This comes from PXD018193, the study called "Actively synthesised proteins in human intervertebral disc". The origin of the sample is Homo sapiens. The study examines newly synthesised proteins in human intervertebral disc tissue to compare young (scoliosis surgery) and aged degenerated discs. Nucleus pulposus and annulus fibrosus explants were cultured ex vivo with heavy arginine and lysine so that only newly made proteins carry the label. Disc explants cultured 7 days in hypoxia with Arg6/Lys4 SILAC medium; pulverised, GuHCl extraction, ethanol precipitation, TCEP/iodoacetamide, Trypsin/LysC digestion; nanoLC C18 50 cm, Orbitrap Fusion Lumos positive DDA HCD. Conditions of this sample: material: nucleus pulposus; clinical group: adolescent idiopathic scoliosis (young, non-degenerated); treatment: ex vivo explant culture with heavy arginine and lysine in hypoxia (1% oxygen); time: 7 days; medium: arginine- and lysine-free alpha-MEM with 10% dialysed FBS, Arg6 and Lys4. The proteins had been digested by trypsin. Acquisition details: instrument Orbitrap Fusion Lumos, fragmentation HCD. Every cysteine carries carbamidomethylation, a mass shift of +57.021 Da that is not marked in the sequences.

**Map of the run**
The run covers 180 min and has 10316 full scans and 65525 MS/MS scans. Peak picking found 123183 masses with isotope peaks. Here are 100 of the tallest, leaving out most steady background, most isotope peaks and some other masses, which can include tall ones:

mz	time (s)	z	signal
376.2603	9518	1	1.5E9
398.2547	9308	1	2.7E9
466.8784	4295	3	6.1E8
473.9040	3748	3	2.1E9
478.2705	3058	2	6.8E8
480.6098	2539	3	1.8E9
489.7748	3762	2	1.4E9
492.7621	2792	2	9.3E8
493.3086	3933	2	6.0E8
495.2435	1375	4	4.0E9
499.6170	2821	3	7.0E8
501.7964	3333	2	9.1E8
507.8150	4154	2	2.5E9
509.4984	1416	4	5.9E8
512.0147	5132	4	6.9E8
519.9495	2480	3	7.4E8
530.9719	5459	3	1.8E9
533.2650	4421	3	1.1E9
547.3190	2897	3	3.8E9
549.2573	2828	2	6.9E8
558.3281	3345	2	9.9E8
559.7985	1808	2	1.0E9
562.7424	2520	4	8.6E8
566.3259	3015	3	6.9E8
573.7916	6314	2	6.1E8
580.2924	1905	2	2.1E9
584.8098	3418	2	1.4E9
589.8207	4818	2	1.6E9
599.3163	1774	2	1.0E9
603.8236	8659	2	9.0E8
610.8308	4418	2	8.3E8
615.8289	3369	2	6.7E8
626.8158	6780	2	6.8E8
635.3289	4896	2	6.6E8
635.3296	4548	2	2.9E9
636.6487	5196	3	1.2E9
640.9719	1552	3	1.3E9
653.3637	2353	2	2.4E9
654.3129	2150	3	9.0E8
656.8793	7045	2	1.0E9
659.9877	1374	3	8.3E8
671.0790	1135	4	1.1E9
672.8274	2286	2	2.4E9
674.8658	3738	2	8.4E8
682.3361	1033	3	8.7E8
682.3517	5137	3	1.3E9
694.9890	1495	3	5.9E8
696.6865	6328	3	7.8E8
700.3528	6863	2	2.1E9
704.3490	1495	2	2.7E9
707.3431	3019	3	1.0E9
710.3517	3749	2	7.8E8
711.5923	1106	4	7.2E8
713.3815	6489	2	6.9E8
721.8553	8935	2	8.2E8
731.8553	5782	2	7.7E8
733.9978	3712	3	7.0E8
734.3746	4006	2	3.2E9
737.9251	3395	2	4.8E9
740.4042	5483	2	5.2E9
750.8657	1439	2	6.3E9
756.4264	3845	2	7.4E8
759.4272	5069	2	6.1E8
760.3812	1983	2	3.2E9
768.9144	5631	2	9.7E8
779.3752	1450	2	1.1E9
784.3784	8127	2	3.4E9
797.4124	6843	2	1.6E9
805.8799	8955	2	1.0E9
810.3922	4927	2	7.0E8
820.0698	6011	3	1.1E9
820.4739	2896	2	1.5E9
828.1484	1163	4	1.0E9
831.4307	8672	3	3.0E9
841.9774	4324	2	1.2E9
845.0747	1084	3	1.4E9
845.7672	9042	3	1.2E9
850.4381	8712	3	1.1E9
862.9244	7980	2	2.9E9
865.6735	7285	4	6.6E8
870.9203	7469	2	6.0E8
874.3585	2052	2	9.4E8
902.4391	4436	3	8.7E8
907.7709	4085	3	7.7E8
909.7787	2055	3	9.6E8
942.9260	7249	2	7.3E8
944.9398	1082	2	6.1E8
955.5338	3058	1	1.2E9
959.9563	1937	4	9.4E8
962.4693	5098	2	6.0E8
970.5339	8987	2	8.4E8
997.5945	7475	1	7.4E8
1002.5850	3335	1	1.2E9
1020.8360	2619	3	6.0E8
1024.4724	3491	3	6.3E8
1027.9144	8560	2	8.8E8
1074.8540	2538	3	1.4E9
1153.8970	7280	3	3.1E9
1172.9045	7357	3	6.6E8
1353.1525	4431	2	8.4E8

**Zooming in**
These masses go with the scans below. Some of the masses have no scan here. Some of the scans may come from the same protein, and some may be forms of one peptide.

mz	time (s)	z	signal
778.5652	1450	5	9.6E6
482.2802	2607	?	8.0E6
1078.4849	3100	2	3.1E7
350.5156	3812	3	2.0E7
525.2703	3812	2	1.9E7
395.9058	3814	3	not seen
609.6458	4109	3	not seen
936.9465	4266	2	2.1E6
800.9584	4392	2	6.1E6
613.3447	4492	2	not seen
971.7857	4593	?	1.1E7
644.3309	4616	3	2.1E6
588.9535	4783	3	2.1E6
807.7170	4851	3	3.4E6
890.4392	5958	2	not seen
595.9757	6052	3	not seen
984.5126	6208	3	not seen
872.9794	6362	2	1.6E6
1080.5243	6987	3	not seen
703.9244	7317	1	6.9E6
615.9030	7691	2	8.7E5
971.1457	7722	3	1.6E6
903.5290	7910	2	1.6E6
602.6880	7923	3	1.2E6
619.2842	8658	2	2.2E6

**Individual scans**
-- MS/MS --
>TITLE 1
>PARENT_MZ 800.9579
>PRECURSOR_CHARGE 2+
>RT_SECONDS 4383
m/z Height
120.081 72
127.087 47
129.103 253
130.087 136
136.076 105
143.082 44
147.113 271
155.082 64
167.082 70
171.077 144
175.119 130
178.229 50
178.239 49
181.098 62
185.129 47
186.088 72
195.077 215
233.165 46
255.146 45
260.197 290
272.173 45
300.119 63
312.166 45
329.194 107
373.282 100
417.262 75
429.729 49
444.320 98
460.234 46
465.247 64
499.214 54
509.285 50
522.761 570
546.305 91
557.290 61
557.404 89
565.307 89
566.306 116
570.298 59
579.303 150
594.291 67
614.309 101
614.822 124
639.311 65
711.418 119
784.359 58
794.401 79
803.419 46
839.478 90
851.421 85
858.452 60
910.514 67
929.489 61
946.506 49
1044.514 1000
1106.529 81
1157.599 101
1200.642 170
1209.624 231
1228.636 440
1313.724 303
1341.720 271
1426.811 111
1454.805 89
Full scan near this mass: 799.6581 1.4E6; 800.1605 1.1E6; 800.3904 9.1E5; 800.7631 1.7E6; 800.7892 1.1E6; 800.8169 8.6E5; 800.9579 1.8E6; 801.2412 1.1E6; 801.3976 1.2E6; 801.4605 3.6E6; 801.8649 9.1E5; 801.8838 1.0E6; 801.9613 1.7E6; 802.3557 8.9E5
Explained peaks: none
Sequences that fit: unassigned

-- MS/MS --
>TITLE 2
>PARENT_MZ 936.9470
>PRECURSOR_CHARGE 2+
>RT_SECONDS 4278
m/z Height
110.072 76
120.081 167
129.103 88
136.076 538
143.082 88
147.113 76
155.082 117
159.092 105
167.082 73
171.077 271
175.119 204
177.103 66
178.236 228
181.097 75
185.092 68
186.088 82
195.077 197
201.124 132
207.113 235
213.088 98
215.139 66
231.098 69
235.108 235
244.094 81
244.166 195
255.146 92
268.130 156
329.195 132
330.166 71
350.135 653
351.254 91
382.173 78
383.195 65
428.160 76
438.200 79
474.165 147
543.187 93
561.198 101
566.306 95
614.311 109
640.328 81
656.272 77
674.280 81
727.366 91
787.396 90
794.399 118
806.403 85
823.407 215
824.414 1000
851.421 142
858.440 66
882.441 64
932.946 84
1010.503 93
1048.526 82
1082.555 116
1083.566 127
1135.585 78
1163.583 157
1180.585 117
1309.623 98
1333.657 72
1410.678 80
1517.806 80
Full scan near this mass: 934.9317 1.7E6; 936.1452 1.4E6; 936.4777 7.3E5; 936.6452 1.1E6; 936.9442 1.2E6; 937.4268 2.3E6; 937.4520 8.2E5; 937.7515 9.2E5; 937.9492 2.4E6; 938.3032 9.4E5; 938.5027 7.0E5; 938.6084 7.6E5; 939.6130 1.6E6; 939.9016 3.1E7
Explained peaks:
m/z 136.076: Imm-Y
m/z 207.113: a2+
m/z 235.108: b2+
m/z 330.166: internal DLT
m/z 350.135: b3+
m/z 351.254: y3+
m/z 474.165: internal PSCE
m/z 561.198: internal PSCES
m/z 640.328: y5+
m/z 674.280: internal PSCESL
m/z 727.366: y6+
m/z 806.403: y7-H2O+
m/z 824.414: y7+
m/z 1048.526: y9-NH3+
m/z 1180.585: y10+
m/z 1309.623: y11+
m/z 1410.678: y12+
Sequences that fit:
#1 YADLTEDQLPSCESLK(+4.03) - 0.99
Protein: Phosphoglycerate mutase 1 (PGAM1, P18669)

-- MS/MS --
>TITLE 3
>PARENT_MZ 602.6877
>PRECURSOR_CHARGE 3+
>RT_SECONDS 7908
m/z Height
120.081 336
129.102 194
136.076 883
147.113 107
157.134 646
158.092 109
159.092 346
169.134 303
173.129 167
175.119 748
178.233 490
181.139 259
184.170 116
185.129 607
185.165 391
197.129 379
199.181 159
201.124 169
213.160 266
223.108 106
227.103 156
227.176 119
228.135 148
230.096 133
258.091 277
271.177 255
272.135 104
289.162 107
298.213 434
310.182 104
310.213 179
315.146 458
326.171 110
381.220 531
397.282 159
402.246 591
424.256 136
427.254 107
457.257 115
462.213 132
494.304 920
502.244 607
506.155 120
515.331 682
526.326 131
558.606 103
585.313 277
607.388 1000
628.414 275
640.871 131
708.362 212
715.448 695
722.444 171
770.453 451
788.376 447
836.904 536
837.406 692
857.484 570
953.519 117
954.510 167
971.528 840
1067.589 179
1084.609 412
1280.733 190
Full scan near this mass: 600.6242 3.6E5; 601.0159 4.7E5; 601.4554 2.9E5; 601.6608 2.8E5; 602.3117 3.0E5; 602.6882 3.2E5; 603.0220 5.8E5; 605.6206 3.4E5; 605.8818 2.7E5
Explained peaks:
m/z 136.076: Imm-Y
m/z 157.134: a2+
m/z 169.134: internal PV-CO
m/z 181.139: y1+
m/z 185.129: b2+
m/z 185.165: internal LV-CO
m/z 197.129: internal PV
m/z 199.181: internal LL-CO
m/z 213.160: internal LV
m/z 227.103: internal EP
m/z 227.176: internal LL
m/z 228.135: internal IN
m/z 298.213: b3+
m/z 310.182: y2+
m/z 310.213: internal PVI
m/z 326.171: internal VEP
m/z 381.220: y3+
m/z 397.282: b4+
m/z 424.256: internal PVIN
m/z 427.254: internal LLAE
m/z 494.304: y4+
m/z 526.326: b5+
m/z 607.388: y5+
m/z 640.871: y11++
m/z 722.444: b7+
m/z 770.453: y6+
m/z 857.484: y7+
m/z 953.519: y8-H2O+
m/z 954.510: y8-NH3+
m/z 971.528: y8+
m/z 1067.589: y9-NH3+
m/z 1084.609: y9+
m/z 1280.733: y11+
Sequences that fit:
#1 ALLVEPVINSYLLAER(+6.02) - 0.99
Protein: Protein-glutamine gamma-glutamyltransferase 2 (TGM2, P21980)

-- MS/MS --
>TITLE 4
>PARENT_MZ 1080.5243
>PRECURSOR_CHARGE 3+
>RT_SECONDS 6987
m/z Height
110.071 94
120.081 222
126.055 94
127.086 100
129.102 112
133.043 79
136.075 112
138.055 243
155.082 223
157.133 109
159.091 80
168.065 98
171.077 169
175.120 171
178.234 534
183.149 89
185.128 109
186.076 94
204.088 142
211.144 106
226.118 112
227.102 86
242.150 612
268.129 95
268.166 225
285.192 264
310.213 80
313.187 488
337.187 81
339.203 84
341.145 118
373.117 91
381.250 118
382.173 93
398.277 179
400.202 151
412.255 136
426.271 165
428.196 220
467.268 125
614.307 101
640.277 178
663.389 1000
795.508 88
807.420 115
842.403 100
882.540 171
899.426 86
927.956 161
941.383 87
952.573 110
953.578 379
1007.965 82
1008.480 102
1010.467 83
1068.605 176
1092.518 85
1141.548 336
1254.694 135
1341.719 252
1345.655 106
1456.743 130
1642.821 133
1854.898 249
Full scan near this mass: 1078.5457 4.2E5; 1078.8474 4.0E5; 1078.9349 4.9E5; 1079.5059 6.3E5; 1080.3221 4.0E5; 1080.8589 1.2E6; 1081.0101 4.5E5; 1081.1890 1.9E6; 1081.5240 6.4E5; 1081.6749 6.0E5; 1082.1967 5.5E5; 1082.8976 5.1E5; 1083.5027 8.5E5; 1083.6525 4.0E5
Explained peaks:
m/z 127.086: internal PG-CO
m/z 133.043: Imm-C(cam)
m/z 155.082: internal PG
m/z 157.133: a2+
m/z 159.091: Imm-W
m/z 185.128: b2+
m/z 226.118: internal APG
m/z 242.150: b3+
m/z 268.166: internal PGL
m/z 285.192: a4+
m/z 313.187: b4+
m/z 339.203: internal APGL
m/z 373.117: internal CPD
m/z 398.277: a5+
m/z 426.271: b5+
m/z 428.196: internal PGLC
m/z 467.268: y4+
m/z 640.277: internal PGLCPD
m/z 663.389: y6+
m/z 795.508: y7+
m/z 882.540: y8+
m/z 927.956: y16++
m/z 953.578: y9+
m/z 1007.965: y17++
m/z 1068.605: y10+
m/z 1141.548: y20++
m/z 1254.694: y11+
m/z 1341.719: y12+
m/z 1456.743: y13+
m/z 1642.821: y14+
m/z 1854.898: y16+
Sequences that fit:
#1 ALGALVDSCAPGLCPDWDSWDASK(+4.03)PVTNAR(+6.02) - 0.99
Protein: Filamin-A (FLNA, P21333)

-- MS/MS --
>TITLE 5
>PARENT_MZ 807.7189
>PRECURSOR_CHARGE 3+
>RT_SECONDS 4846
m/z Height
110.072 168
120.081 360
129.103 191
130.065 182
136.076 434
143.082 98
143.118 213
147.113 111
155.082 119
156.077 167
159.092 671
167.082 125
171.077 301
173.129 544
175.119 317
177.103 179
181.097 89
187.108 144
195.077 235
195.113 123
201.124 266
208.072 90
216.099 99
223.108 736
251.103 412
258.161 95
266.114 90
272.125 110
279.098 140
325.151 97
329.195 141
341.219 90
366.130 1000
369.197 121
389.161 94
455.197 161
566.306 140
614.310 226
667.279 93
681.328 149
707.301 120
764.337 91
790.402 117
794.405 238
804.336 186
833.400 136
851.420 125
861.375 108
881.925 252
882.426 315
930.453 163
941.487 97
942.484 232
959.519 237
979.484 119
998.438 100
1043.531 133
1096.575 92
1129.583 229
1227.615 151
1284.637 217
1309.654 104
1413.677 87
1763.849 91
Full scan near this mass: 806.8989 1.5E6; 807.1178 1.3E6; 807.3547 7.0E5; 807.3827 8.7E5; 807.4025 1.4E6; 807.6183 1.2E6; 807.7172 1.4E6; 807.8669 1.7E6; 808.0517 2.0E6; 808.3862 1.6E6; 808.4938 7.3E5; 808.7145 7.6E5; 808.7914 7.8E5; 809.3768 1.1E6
Explained peaks:
m/z 110.072: Imm-H
m/z 120.081: Imm-F
m/z 136.076: Imm-Y
m/z 223.108: a2+
m/z 251.103: b2+
m/z 366.130: b3+
m/z 455.197: internal PPME
m/z 667.279: internal PPMEPD
m/z 833.400: y14++
m/z 881.925: y15++
m/z 882.426: y15++ 13C
m/z 930.453: y16++
m/z 942.484: y8-NH3+
m/z 959.519: y8+
m/z 1096.575: y9+
Sequences that fit:
#1 SYDVPPPPMEPDHPFYSNISK(+4.03) - 0.90
Protein: Phosphoglycerate mutase 1 (PGAM1, P18669) (or a close relative)

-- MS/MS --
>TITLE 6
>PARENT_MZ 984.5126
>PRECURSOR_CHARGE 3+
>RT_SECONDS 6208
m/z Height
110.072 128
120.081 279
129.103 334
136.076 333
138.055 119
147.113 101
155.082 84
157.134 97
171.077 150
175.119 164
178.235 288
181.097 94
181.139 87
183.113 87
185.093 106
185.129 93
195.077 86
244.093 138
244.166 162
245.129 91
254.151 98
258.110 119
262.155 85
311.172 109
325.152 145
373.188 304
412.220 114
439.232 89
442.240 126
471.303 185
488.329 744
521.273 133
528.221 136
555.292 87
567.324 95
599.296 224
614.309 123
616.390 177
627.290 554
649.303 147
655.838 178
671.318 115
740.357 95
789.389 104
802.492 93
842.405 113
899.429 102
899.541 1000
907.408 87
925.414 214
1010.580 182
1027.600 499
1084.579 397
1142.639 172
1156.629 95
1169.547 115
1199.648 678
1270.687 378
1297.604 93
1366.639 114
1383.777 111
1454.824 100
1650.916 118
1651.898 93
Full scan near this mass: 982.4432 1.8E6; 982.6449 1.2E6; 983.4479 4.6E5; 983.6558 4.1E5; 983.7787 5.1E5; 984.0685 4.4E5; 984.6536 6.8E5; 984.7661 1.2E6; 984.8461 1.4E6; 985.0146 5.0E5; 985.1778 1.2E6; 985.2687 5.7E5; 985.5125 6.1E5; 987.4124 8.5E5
Explained peaks:
m/z 110.072: Imm-H
m/z 120.081: Imm-F
m/z 157.134: internal AL-CO
m/z 181.139: y1+
m/z 185.093: internal SP
m/z 185.129: internal AL
m/z 244.093: internal DQ
m/z 245.129: internal PF
m/z 311.172: internal VPN
m/z 373.188: internal PFQ
m/z 412.220: internal QPSV
m/z 471.303: y4-NH3+
m/z 488.329: y4+
m/z 528.221: b5+
m/z 599.296: a6+
m/z 616.390: y5+
m/z 627.290: b6+
m/z 649.303: b12++
m/z 671.318: internal PNSPFQ
m/z 740.357: b14-H2O++
m/z 802.492: y7+
m/z 899.541: y8+
m/z 907.408: b9-H2O+
m/z 925.414: b9+
m/z 1010.580: y9-NH3+
m/z 1027.600: y9+
m/z 1142.639: y10+
m/z 1169.547: b11+
m/z 1199.648: y11+
m/z 1270.687: y12+
m/z 1297.604: b12+
m/z 1383.777: y13+
Sequences that fit:
#1 FGGEHVPNSPFQVTALAGDQPSVQPPLR(+6.02) - 0.99
Protein: Filamin-A (FLNA, P21333)

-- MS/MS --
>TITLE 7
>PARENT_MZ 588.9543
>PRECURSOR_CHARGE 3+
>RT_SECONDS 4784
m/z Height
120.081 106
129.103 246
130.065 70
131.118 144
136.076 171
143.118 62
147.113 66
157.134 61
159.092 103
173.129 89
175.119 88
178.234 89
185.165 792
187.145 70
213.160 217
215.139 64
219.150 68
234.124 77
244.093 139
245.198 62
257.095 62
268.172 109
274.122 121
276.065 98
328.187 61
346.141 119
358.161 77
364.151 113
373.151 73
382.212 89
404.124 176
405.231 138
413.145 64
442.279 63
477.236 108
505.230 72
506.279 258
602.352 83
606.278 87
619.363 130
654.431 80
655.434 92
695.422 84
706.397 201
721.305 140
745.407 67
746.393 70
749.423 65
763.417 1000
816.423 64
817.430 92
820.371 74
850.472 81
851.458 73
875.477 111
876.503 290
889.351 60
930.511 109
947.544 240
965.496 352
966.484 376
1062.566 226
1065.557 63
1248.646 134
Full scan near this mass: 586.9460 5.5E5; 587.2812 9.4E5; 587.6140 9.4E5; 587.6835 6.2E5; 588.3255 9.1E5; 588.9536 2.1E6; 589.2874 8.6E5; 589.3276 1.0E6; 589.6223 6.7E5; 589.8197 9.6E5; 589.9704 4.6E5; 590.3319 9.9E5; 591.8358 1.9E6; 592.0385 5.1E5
Explained peaks:
m/z 159.092: Imm-W
m/z 268.172: y2+
m/z 274.122: b2+
m/z 373.151: internal WDA
m/z 382.212: y7++
m/z 404.124: internal CDQ
m/z 405.231: y3+
m/z 506.279: y4+
m/z 619.363: y5+
m/z 706.397: y6+
m/z 745.407: y7-H2O+
m/z 746.393: y7-NH3+
m/z 763.417: y7+
m/z 876.503: y8+
m/z 889.351: b7+
m/z 930.511: y9-NH3+
m/z 947.544: y9+
m/z 1062.566: y10+
m/z 1248.646: y11+
Sequences that fit:
#1 ICDQWDALGSLTHSR(+6.02) - 0.99
Protein: Alpha-actinin-4 (ACTN4, O43707)

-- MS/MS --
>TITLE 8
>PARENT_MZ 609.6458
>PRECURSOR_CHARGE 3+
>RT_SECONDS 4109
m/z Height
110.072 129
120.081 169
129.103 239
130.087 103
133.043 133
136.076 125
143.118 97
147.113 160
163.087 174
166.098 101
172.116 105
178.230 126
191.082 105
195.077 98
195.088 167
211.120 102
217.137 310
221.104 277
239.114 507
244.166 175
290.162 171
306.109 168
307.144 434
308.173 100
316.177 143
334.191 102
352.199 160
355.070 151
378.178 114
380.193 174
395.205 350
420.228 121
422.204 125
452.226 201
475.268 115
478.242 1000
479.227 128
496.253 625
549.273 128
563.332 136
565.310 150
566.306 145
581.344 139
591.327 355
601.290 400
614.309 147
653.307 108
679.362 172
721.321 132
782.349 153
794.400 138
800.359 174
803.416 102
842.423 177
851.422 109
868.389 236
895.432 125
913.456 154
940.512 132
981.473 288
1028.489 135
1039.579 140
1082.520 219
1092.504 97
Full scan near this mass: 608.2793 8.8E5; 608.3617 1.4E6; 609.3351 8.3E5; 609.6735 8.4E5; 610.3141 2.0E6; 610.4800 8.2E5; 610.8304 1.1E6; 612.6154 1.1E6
Explained peaks: none
Sequences that fit: no reliable match

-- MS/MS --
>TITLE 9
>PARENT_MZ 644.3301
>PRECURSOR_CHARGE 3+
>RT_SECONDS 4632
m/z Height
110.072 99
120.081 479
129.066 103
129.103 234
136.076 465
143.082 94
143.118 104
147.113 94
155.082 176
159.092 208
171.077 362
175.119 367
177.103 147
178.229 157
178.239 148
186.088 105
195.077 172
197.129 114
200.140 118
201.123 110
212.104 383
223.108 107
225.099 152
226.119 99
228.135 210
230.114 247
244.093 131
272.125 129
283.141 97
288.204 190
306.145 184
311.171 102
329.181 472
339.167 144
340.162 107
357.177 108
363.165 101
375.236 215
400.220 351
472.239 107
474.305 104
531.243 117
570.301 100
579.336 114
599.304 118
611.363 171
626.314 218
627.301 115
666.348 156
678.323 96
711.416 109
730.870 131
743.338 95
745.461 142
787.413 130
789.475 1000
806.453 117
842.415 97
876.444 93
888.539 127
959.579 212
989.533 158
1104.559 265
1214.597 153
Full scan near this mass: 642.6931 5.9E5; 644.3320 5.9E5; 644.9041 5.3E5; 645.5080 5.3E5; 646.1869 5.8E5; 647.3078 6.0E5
Explained peaks:
m/z 120.081: Imm-F
m/z 129.066: b2+
m/z 212.104: b3-H2O+
m/z 230.114: b3+
m/z 340.162: b4-H2O+
m/z 666.348: y11++
m/z 730.870: y12++
m/z 745.461: y6+
m/z 787.413: y13++
m/z 989.533: y8+
m/z 1104.559: y9+
Sequences that fit:
#1 AGTQIENIDEDFR(+6.02)DGLK(+4.03) - 0.99
Protein: Alpha-actinin-4 (ACTN4, O43707)

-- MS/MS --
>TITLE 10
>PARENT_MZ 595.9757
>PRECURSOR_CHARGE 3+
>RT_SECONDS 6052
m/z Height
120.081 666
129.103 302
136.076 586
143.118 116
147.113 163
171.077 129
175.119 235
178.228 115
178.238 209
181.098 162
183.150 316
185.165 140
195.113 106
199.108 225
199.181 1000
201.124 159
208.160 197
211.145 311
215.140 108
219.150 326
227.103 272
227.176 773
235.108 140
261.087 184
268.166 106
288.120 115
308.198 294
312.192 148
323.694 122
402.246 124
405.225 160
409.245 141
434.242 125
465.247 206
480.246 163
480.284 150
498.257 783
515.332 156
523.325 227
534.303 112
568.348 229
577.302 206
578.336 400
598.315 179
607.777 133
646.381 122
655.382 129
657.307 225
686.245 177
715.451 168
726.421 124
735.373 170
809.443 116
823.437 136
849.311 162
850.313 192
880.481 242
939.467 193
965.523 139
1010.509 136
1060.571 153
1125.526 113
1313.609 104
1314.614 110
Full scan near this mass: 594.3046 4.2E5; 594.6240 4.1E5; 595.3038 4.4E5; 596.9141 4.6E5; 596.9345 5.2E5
Explained peaks:
m/z 120.081: Imm-F
m/z 199.181: a2+
m/z 208.160: y2+
m/z 227.176: b2+
m/z 288.120: internal TDA
m/z 598.315: y6+
m/z 657.307: y13++
m/z 735.373: y7+
m/z 939.467: y9+
m/z 1010.509: y10+
m/z 1125.526: y11+
m/z 1313.609: y13+
m/z 1314.614: y13+ 13C
Sequences that fit:
#1 LLVFSTDAGFHFAGDGK(+4.03) - 0.99
Protein: Integrin beta-1 (ITGB1, P05556)

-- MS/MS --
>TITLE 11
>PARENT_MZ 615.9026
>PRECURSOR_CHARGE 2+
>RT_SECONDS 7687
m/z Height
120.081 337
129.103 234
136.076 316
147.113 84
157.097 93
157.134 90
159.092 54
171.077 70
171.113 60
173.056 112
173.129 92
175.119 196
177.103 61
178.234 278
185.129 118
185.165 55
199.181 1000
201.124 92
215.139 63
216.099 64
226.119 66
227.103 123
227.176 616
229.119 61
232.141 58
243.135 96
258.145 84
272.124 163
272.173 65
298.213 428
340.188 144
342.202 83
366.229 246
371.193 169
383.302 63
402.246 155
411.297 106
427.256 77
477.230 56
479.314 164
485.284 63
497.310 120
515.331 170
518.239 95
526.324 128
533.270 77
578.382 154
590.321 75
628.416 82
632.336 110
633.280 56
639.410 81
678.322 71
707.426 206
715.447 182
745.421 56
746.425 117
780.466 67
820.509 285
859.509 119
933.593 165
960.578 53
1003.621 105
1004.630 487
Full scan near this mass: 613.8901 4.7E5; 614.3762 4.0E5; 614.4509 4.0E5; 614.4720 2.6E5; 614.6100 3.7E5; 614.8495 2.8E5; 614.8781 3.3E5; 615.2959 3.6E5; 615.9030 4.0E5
Explained peaks:
m/z 157.134: internal IA-CO
m/z 173.129: internal LS-CO
m/z 185.129: internal IA
m/z 199.181: a2+
m/z 201.124: internal LS
m/z 215.139: internal LE-CO
m/z 216.099: internal SQ
m/z 227.176: b2+
m/z 229.119: internal EV
m/z 243.135: internal LE
m/z 298.213: b3+
m/z 342.202: internal LEV
m/z 366.229: y3+
m/z 383.302: a4+
m/z 402.246: y7-NH3++
m/z 411.297: b4+
m/z 427.256: internal ALLE
m/z 479.314: y4+
m/z 578.382: y5+
m/z 707.426: y6+
m/z 820.509: y7+
m/z 933.593: y8+
m/z 1004.630: y9+
Sequences that fit:
#1 LIALLEVLSQK(+4.03) - 0.99
Protein: Filamin-A (FLNA, P21333) (or a close relative)

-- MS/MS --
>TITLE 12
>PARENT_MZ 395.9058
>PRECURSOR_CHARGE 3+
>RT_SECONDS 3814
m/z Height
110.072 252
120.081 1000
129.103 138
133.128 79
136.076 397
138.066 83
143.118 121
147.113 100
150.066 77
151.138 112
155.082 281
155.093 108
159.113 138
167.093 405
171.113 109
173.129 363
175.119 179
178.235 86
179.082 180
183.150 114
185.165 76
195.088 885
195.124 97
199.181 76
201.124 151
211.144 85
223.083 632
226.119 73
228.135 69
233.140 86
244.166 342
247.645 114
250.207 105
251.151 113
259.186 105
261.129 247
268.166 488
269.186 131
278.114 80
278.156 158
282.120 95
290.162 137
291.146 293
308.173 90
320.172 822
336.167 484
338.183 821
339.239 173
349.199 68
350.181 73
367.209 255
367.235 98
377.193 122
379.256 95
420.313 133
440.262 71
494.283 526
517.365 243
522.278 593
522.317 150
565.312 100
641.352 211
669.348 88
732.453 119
Explained peaks:
m/z 120.081: Imm-F
m/z 133.128: y1-H2O+
m/z 151.138: y1+
m/z 250.207: y2+
m/z 259.186: y5++
m/z 261.129: b2-NH3+
m/z 278.156: b2+
m/z 420.313: y4+
m/z 494.283: a4+
m/z 517.365: y5+
m/z 522.278: b4+
m/z 641.352: a5+
m/z 669.348: b5+
Sequences that fit:
#1 DR(+6.02)PFFPGLVK(+4.03) - 0.99
Protein: Putative nucleoside diphosphate kinase (NME2P1, O60361) (or a close relative)

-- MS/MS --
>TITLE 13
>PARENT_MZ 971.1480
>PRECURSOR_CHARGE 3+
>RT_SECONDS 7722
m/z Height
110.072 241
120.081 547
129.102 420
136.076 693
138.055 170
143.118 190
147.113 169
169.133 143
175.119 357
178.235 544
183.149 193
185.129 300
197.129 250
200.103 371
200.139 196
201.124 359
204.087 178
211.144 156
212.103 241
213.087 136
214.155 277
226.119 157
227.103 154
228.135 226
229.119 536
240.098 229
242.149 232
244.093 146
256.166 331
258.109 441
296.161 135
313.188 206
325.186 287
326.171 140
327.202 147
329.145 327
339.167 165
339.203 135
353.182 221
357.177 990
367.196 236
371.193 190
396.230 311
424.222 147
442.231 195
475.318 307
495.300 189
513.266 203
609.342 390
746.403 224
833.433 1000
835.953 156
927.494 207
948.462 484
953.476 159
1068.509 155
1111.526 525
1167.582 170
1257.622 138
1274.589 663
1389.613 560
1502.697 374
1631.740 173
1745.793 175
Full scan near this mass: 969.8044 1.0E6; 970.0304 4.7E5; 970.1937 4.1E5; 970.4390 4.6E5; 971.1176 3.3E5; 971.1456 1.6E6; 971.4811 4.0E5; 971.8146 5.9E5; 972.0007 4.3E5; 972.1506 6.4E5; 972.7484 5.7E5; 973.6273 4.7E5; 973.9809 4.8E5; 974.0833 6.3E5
Explained peaks:
m/z 110.072: Imm-H
m/z 136.076: Imm-Y
m/z 185.129: internal IA
m/z 200.103: internal AQ
m/z 200.139: internal LN-CO
m/z 201.124: a2+
m/z 214.155: internal QI-CO
m/z 228.135: internal LN
m/z 229.119: b2+
m/z 240.098: internal EQ-H2O
m/z 242.149: internal QI
m/z 244.093: internal NE
m/z 256.166: internal IAA
m/z 258.109: internal EQ
m/z 313.188: internal QIA
m/z 327.202: internal AAIA
m/z 329.145: internal AQE
m/z 339.167: b3-H2O+
m/z 353.182: internal EQI-H2O
m/z 357.177: b3+
m/z 371.193: internal EQI
m/z 396.230: y3+
m/z 442.231: internal EQIA
m/z 495.300: y4+
m/z 609.342: y5+
m/z 746.403: y6+
m/z 833.433: y7+
m/z 948.462: y8+
m/z 1111.526: y9+
m/z 1274.589: y10+
m/z 1389.613: y11+
m/z 1502.697: y12+
m/z 1631.740: y13+
m/z 1745.793: y14+
Sequences that fit:
#1 VEQIAAIAQELNELDYYDSHNVNTR(+6.02) - 0.99
Protein: Alpha-actinin-4 (ACTN4, O43707)

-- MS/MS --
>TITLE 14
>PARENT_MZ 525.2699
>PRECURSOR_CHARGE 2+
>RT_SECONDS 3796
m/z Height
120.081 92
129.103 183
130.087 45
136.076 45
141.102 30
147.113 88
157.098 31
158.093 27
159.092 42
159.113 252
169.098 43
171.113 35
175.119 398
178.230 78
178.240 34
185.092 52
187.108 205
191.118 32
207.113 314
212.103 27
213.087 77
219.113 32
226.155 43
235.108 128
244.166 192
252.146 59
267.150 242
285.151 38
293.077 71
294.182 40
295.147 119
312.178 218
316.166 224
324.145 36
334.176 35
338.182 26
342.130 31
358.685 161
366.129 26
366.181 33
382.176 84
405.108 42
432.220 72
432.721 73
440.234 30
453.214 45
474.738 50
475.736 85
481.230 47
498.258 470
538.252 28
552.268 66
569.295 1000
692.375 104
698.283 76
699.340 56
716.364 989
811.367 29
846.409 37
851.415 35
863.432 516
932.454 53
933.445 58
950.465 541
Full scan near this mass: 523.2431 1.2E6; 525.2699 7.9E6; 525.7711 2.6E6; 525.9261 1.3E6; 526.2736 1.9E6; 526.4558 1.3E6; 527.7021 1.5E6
Explained peaks:
m/z 120.081: Imm-F
m/z 158.093: y1-NH3+
m/z 159.092: Imm-W
m/z 159.113: a2+
m/z 169.098: b2-H2O+
m/z 175.119: y1+
m/z 187.108: b2+
m/z 191.118: internal FA-CO
m/z 207.113: internal SF-CO
m/z 219.113: internal FA
m/z 235.108: internal SF
m/z 267.150: internal FF-CO
m/z 285.151: y4++
m/z 295.147: internal FF
m/z 312.178: y2+
m/z 316.166: b3-H2O+
m/z 324.145: internal WH
m/z 334.176: b3+
m/z 358.685: y5++
m/z 366.181: internal FFA
m/z 382.176: internal SFF
m/z 432.220: y6++
m/z 432.721: y6++ 13C
m/z 453.214: internal SFFA
m/z 475.736: y7++
m/z 481.230: y3-NH3+
m/z 498.258: y3+
m/z 552.268: y4-NH3+
m/z 569.295: y4+
m/z 699.340: y5-NH3+
m/z 716.364: y5+
m/z 846.409: y6-NH3+
m/z 863.432: y6+
m/z 932.454: y7-H2O+
m/z 933.445: y7-NH3+
m/z 950.465: y7+
Sequences that fit:
#1 VSFFAWHR - 0.99
Protein: C-type lectin domain family 11 member A (CLEC11A, Q9Y240)

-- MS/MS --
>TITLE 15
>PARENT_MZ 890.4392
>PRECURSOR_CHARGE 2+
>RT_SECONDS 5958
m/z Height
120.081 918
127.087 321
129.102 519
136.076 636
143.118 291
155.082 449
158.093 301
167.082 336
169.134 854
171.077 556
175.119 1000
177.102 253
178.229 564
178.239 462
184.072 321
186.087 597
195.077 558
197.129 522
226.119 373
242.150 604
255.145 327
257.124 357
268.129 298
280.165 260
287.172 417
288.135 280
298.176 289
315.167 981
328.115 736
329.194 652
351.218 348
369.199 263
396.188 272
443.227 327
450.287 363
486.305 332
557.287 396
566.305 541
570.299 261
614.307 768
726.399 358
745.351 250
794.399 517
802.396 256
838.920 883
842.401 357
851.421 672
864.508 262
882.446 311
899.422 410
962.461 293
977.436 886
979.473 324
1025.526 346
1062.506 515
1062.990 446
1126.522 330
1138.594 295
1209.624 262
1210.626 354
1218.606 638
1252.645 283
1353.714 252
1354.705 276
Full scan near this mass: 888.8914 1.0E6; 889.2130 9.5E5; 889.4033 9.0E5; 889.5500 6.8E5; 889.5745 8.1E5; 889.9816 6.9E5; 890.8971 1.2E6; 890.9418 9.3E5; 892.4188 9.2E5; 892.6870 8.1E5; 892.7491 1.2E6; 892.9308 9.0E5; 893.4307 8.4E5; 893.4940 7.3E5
Explained peaks:
m/z 120.081: Imm-F
m/z 328.115: b3+
m/z 351.218: y3+
m/z 450.287: y4+
m/z 726.399: y6+
m/z 1025.526: y9+
m/z 1138.594: y10+
m/z 1252.645: y11+
m/z 1353.714: y12+
Sequences that fit:
#1 DDPVTNLNNAFEVAEK(+4.03) - 0.90
Protein: Alpha-actinin-4 (ACTN4, O43707)

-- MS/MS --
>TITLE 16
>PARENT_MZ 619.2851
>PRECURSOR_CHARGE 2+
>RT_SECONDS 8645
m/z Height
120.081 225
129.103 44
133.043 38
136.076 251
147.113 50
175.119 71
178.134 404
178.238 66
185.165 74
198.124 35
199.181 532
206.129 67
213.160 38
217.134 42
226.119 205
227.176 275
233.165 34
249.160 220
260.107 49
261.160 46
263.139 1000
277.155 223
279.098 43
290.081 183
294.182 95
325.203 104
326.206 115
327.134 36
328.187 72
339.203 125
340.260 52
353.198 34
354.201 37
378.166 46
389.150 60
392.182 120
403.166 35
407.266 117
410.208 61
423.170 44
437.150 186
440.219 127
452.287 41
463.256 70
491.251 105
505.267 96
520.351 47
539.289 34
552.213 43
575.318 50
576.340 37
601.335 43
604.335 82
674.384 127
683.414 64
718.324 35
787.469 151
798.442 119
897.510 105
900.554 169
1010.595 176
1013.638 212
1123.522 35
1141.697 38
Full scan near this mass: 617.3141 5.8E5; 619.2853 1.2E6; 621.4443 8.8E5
Explained peaks:
m/z 120.081: Imm-F
m/z 133.043: Imm-C(cam)
m/z 136.076: Imm-Y
m/z 249.160: a2+
m/z 263.139: y2+
m/z 277.155: b2+
m/z 389.150: internal VCE
m/z 410.208: y3+
m/z 423.170: internal YVC
m/z 437.150: internal CEF
m/z 440.219: b3+
m/z 539.289: b4+
m/z 552.213: internal YVCE
Sequences that fit:
#1 LYYVCEFPF - 0.98
Protein: C-type lectin domain family 11 member A (CLEC11A, Q9Y240)

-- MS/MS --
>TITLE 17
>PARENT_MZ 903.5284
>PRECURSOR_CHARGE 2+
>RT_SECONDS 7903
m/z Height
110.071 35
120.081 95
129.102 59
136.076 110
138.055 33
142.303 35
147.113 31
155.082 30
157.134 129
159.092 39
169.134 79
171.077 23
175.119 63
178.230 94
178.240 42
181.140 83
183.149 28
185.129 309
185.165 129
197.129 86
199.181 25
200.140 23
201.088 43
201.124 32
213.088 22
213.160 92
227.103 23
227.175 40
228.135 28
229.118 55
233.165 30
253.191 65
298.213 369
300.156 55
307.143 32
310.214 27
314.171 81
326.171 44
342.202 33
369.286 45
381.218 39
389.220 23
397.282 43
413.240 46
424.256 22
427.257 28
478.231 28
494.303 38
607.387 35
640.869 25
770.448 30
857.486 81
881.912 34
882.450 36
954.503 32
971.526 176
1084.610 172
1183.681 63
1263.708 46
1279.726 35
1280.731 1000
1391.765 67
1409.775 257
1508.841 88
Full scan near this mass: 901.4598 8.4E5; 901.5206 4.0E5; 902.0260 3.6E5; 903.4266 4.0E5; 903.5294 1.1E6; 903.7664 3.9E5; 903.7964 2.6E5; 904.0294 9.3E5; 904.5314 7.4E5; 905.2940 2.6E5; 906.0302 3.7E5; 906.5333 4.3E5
Same neutral mass as scan 3, at another charge and at about the same time. Recurring here: that scan's y4+, y5+, y6+, y7+, y8+, y9+, y11+ and y11++.
Explained peaks:
m/z 136.076: Imm-Y
m/z 157.134: a2+
m/z 169.134: internal PV-CO
m/z 181.140: y1+
m/z 185.129: b2+
m/z 185.165: internal LV-CO
m/z 197.129: internal PV
m/z 199.181: internal LL-CO
m/z 200.140: internal IN-CO
m/z 201.088: internal AE
m/z 201.124: internal VE-CO
m/z 213.160: internal LV
m/z 227.103: internal EP
m/z 227.175: internal LL
m/z 228.135: internal IN
m/z 229.118: internal VE
m/z 298.213: b3+
m/z 310.214: internal PVI
m/z 314.171: internal LAE
m/z 326.171: internal VEP
m/z 342.202: internal LVE
m/z 369.286: a4+
m/z 381.218: y3+
m/z 397.282: b4+
m/z 424.256: internal PVIN
m/z 427.257: internal LLAE
m/z 478.231: internal INSY
m/z 494.303: y4+
m/z 607.387: y5+
m/z 640.869: y11++
m/z 770.448: y6+
m/z 857.486: y7+
m/z 954.503: y8-NH3+
m/z 971.526: y8+
m/z 1084.610: y9+
m/z 1183.681: y10+
m/z 1263.708: y11-NH3+
m/z 1280.731: y11+
m/z 1391.765: y12-H2O+
m/z 1409.775: y12+
m/z 1508.841: y13+
Sequences that fit:
#1 ALLVEPVINSYLLAER(+6.02) - 0.99
Protein: Protein-glutamine gamma-glutamyltransferase 2 (TGM2, P21980)

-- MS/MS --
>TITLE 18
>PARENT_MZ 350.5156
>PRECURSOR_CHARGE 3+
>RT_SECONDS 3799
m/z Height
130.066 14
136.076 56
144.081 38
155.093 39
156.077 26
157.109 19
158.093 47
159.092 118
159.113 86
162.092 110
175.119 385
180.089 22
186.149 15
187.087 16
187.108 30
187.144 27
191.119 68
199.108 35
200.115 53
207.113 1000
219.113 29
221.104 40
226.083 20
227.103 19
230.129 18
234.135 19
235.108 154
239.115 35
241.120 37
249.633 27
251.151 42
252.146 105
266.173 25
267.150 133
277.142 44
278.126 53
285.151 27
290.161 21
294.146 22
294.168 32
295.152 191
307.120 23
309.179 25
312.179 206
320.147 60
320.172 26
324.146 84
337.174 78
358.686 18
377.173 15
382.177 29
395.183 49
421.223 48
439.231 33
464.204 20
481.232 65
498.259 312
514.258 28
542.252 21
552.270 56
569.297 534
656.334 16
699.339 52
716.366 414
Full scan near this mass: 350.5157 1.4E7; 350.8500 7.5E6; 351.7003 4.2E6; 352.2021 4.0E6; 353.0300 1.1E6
The same neutral mass as scan 14, in a different charge state and at about the same time. The peaks in common include scan 14's b2+, y1+, y2+, y3+, y4+, y4++, y5+ and y5++.
Explained peaks:
m/z 157.109: y1-H2O+
m/z 158.093: y1-NH3+
m/z 159.092: Imm-W
m/z 159.113: a2+
m/z 175.119: y1+
m/z 187.108: b2+
m/z 191.119: internal FA-CO
m/z 207.113: internal SF-CO
m/z 219.113: internal FA
m/z 235.108: internal SF
m/z 241.120: y3-NH3++
m/z 249.633: y3++
m/z 285.151: y4++
m/z 294.168: y2-H2O+
m/z 295.152: y2-NH3+
m/z 312.179: y2+
m/z 324.146: internal WH
m/z 358.686: y5++
m/z 382.177: internal SFF
m/z 395.183: internal AWH
m/z 481.232: y3-NH3+
m/z 498.259: y3+
m/z 542.252: internal FAWH
m/z 552.270: y4-NH3+
m/z 569.297: y4+
m/z 699.339: y5-NH3+
m/z 716.366: y5+
Sequences that fit:
#1 VSFFAWHR - 0.99
Protein: C-type lectin domain family 11 member A (CLEC11A, Q9Y240)

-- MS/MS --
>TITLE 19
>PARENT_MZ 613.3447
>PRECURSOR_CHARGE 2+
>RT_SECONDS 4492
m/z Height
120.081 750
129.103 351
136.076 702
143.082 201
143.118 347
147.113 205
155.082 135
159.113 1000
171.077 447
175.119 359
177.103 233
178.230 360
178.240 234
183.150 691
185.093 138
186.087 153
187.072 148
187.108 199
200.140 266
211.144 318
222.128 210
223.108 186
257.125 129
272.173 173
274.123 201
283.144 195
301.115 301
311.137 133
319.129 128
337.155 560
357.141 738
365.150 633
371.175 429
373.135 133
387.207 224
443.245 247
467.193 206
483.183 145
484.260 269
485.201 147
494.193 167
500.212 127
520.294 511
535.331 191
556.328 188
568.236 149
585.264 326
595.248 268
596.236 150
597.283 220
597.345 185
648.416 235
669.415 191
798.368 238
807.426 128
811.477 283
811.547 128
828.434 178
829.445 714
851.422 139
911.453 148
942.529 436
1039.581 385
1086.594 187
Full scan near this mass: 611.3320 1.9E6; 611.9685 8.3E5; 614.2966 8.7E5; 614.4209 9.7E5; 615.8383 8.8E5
Explained peaks:
m/z 136.076: Imm-Y
m/z 159.113: a2+
m/z 187.108: b2+
m/z 371.175: internal PLC
m/z 387.207: internal LCI
m/z 443.245: y3+
m/z 484.260: internal PLCI
m/z 520.294: y8++
m/z 556.328: y4+
m/z 597.345: internal PLCIL
m/z 669.415: y5+
m/z 829.445: y6+
m/z 942.529: y7+
m/z 1039.581: y8+
Sequences that fit:
#1 SVPLCILYEK(+4.03) - 0.99
Protein: Protein-glutamine gamma-glutamyltransferase 2 (TGM2, P21980)

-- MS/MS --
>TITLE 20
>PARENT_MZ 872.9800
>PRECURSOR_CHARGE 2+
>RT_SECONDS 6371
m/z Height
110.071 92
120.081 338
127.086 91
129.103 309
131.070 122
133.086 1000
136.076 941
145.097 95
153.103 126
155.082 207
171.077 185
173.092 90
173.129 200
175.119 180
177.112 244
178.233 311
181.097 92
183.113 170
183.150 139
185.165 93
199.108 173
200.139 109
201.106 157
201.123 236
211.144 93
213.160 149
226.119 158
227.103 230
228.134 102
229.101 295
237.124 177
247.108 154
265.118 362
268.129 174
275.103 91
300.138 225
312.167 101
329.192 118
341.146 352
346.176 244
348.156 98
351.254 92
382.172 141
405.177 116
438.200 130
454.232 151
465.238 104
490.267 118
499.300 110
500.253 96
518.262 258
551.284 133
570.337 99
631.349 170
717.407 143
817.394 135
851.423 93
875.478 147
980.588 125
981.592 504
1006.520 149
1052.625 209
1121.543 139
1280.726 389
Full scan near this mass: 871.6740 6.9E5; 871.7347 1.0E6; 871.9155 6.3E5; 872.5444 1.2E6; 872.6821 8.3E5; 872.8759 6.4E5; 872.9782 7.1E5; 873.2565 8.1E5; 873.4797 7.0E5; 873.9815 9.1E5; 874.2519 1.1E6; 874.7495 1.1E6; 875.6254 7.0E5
Explained peaks:
m/z 136.076: Imm-Y
m/z 173.129: a2+
m/z 183.113: b2-H2O+
m/z 201.123: b2+
m/z 226.119: internal APG
m/z 300.138: internal PMA
m/z 346.176: b3-H2O+
m/z 351.254: y3+
m/z 405.177: internal PGSY
m/z 465.238: b4+
m/z 518.262: internal PGSYL
m/z 631.349: internal PGSYLI
m/z 981.592: y9+
m/z 1052.625: y10+
m/z 1280.726: y12+
Sequences that fit:
#1 VTYTPMAPGSYLISIK(+4.03) - 0.80
Protein: Filamin-A (FLNA, P21333), if the peptide is right

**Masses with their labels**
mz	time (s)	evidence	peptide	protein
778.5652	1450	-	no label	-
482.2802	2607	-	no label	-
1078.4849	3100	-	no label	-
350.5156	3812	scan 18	VSFFAWHR	CLEC11A
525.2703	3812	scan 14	VSFFAWHR	CLEC11A
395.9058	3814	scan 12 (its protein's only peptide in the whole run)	DR(+6.02)PFFPGLVK(+4.03)	NME2P1 (or a close relative) (rests on one peptide)
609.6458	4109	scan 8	no label	-
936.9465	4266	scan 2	YADLTEDQLPSCESLK(+4.03)	PGAM1
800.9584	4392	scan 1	no label	-
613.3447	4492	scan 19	SVPLCILYEK(+4.03)	TGM2
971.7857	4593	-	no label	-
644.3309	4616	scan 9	AGTQIENIDEDFR(+6.02)DGLK(+4.03)	ACTN4
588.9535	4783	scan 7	ICDQWDALGSLTHSR(+6.02)	ACTN4
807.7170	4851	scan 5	SYDVPPPPMEPDHPFYSNISK(+4.03)	PGAM1 (or a close relative)
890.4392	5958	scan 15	DDPVTNLNNAFEVAEK(+4.03)	ACTN4
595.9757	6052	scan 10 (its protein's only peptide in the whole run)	LLVFSTDAGFHFAGDGK(+4.03)	ITGB1 (rests on one peptide)
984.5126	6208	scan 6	FGGEHVPNSPFQVTALAGDQPSVQPPLR(+6.02)	FLNA
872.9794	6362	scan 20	VTYTPMAPGSYLISIK(+4.03) (uncertain)	FLNA, if the peptide is right
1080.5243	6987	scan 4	ALGALVDSCAPGLCPDWDSWDASK(+4.03)PVTNAR(+6.02)	FLNA
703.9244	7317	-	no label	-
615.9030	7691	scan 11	LIALLEVLSQK(+4.03)	FLNA (or a close relative)
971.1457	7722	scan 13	VEQIAAIAQELNELDYYDSHNVNTR(+6.02)	ACTN4
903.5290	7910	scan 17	ALLVEPVINSYLLAER(+6.02)	TGM2
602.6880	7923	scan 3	ALLVEPVINSYLLAER(+6.02)	TGM2
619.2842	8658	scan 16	LYYVCEFPF	CLEC11A

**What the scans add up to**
- Scans 2 and 5: 2 peptides of Phosphoglycerate mutase 1 (PGAM1, P18669). These scans cover residues 118-138 and 142-157 of its 254 residues. 1 of the peptides could also come from a close relative.
- Scans 3, 17 and 19: 2 peptides of Protein-glutamine gamma-glutamyltransferase 2 (TGM2, P21980). These scans cover residues 541-550 and 565-580 of its 687 residues.
- Scans 4, 6 and 11: 3 peptides of Filamin-A (FLNA, P21333). These scans cover residues 77-87, 197-226 and 1726-1753 of its 2647 residues. 1 of the peptides could also come from a close relative. Scan 20 may belong here too.
- Scans 7, 9, 13 and 15: 4 peptides of Alpha-actinin-4 (ACTN4, O43707). These scans cover residues 67-83, 218-233, 470-494 and 498-512 of its 911 residues.
- Scans 14, 16 and 18: 2 peptides of C-type lectin domain family 11 member A (CLEC11A, Q9Y240). These scans cover residues 259-266 and 315-323 of its 323 residues.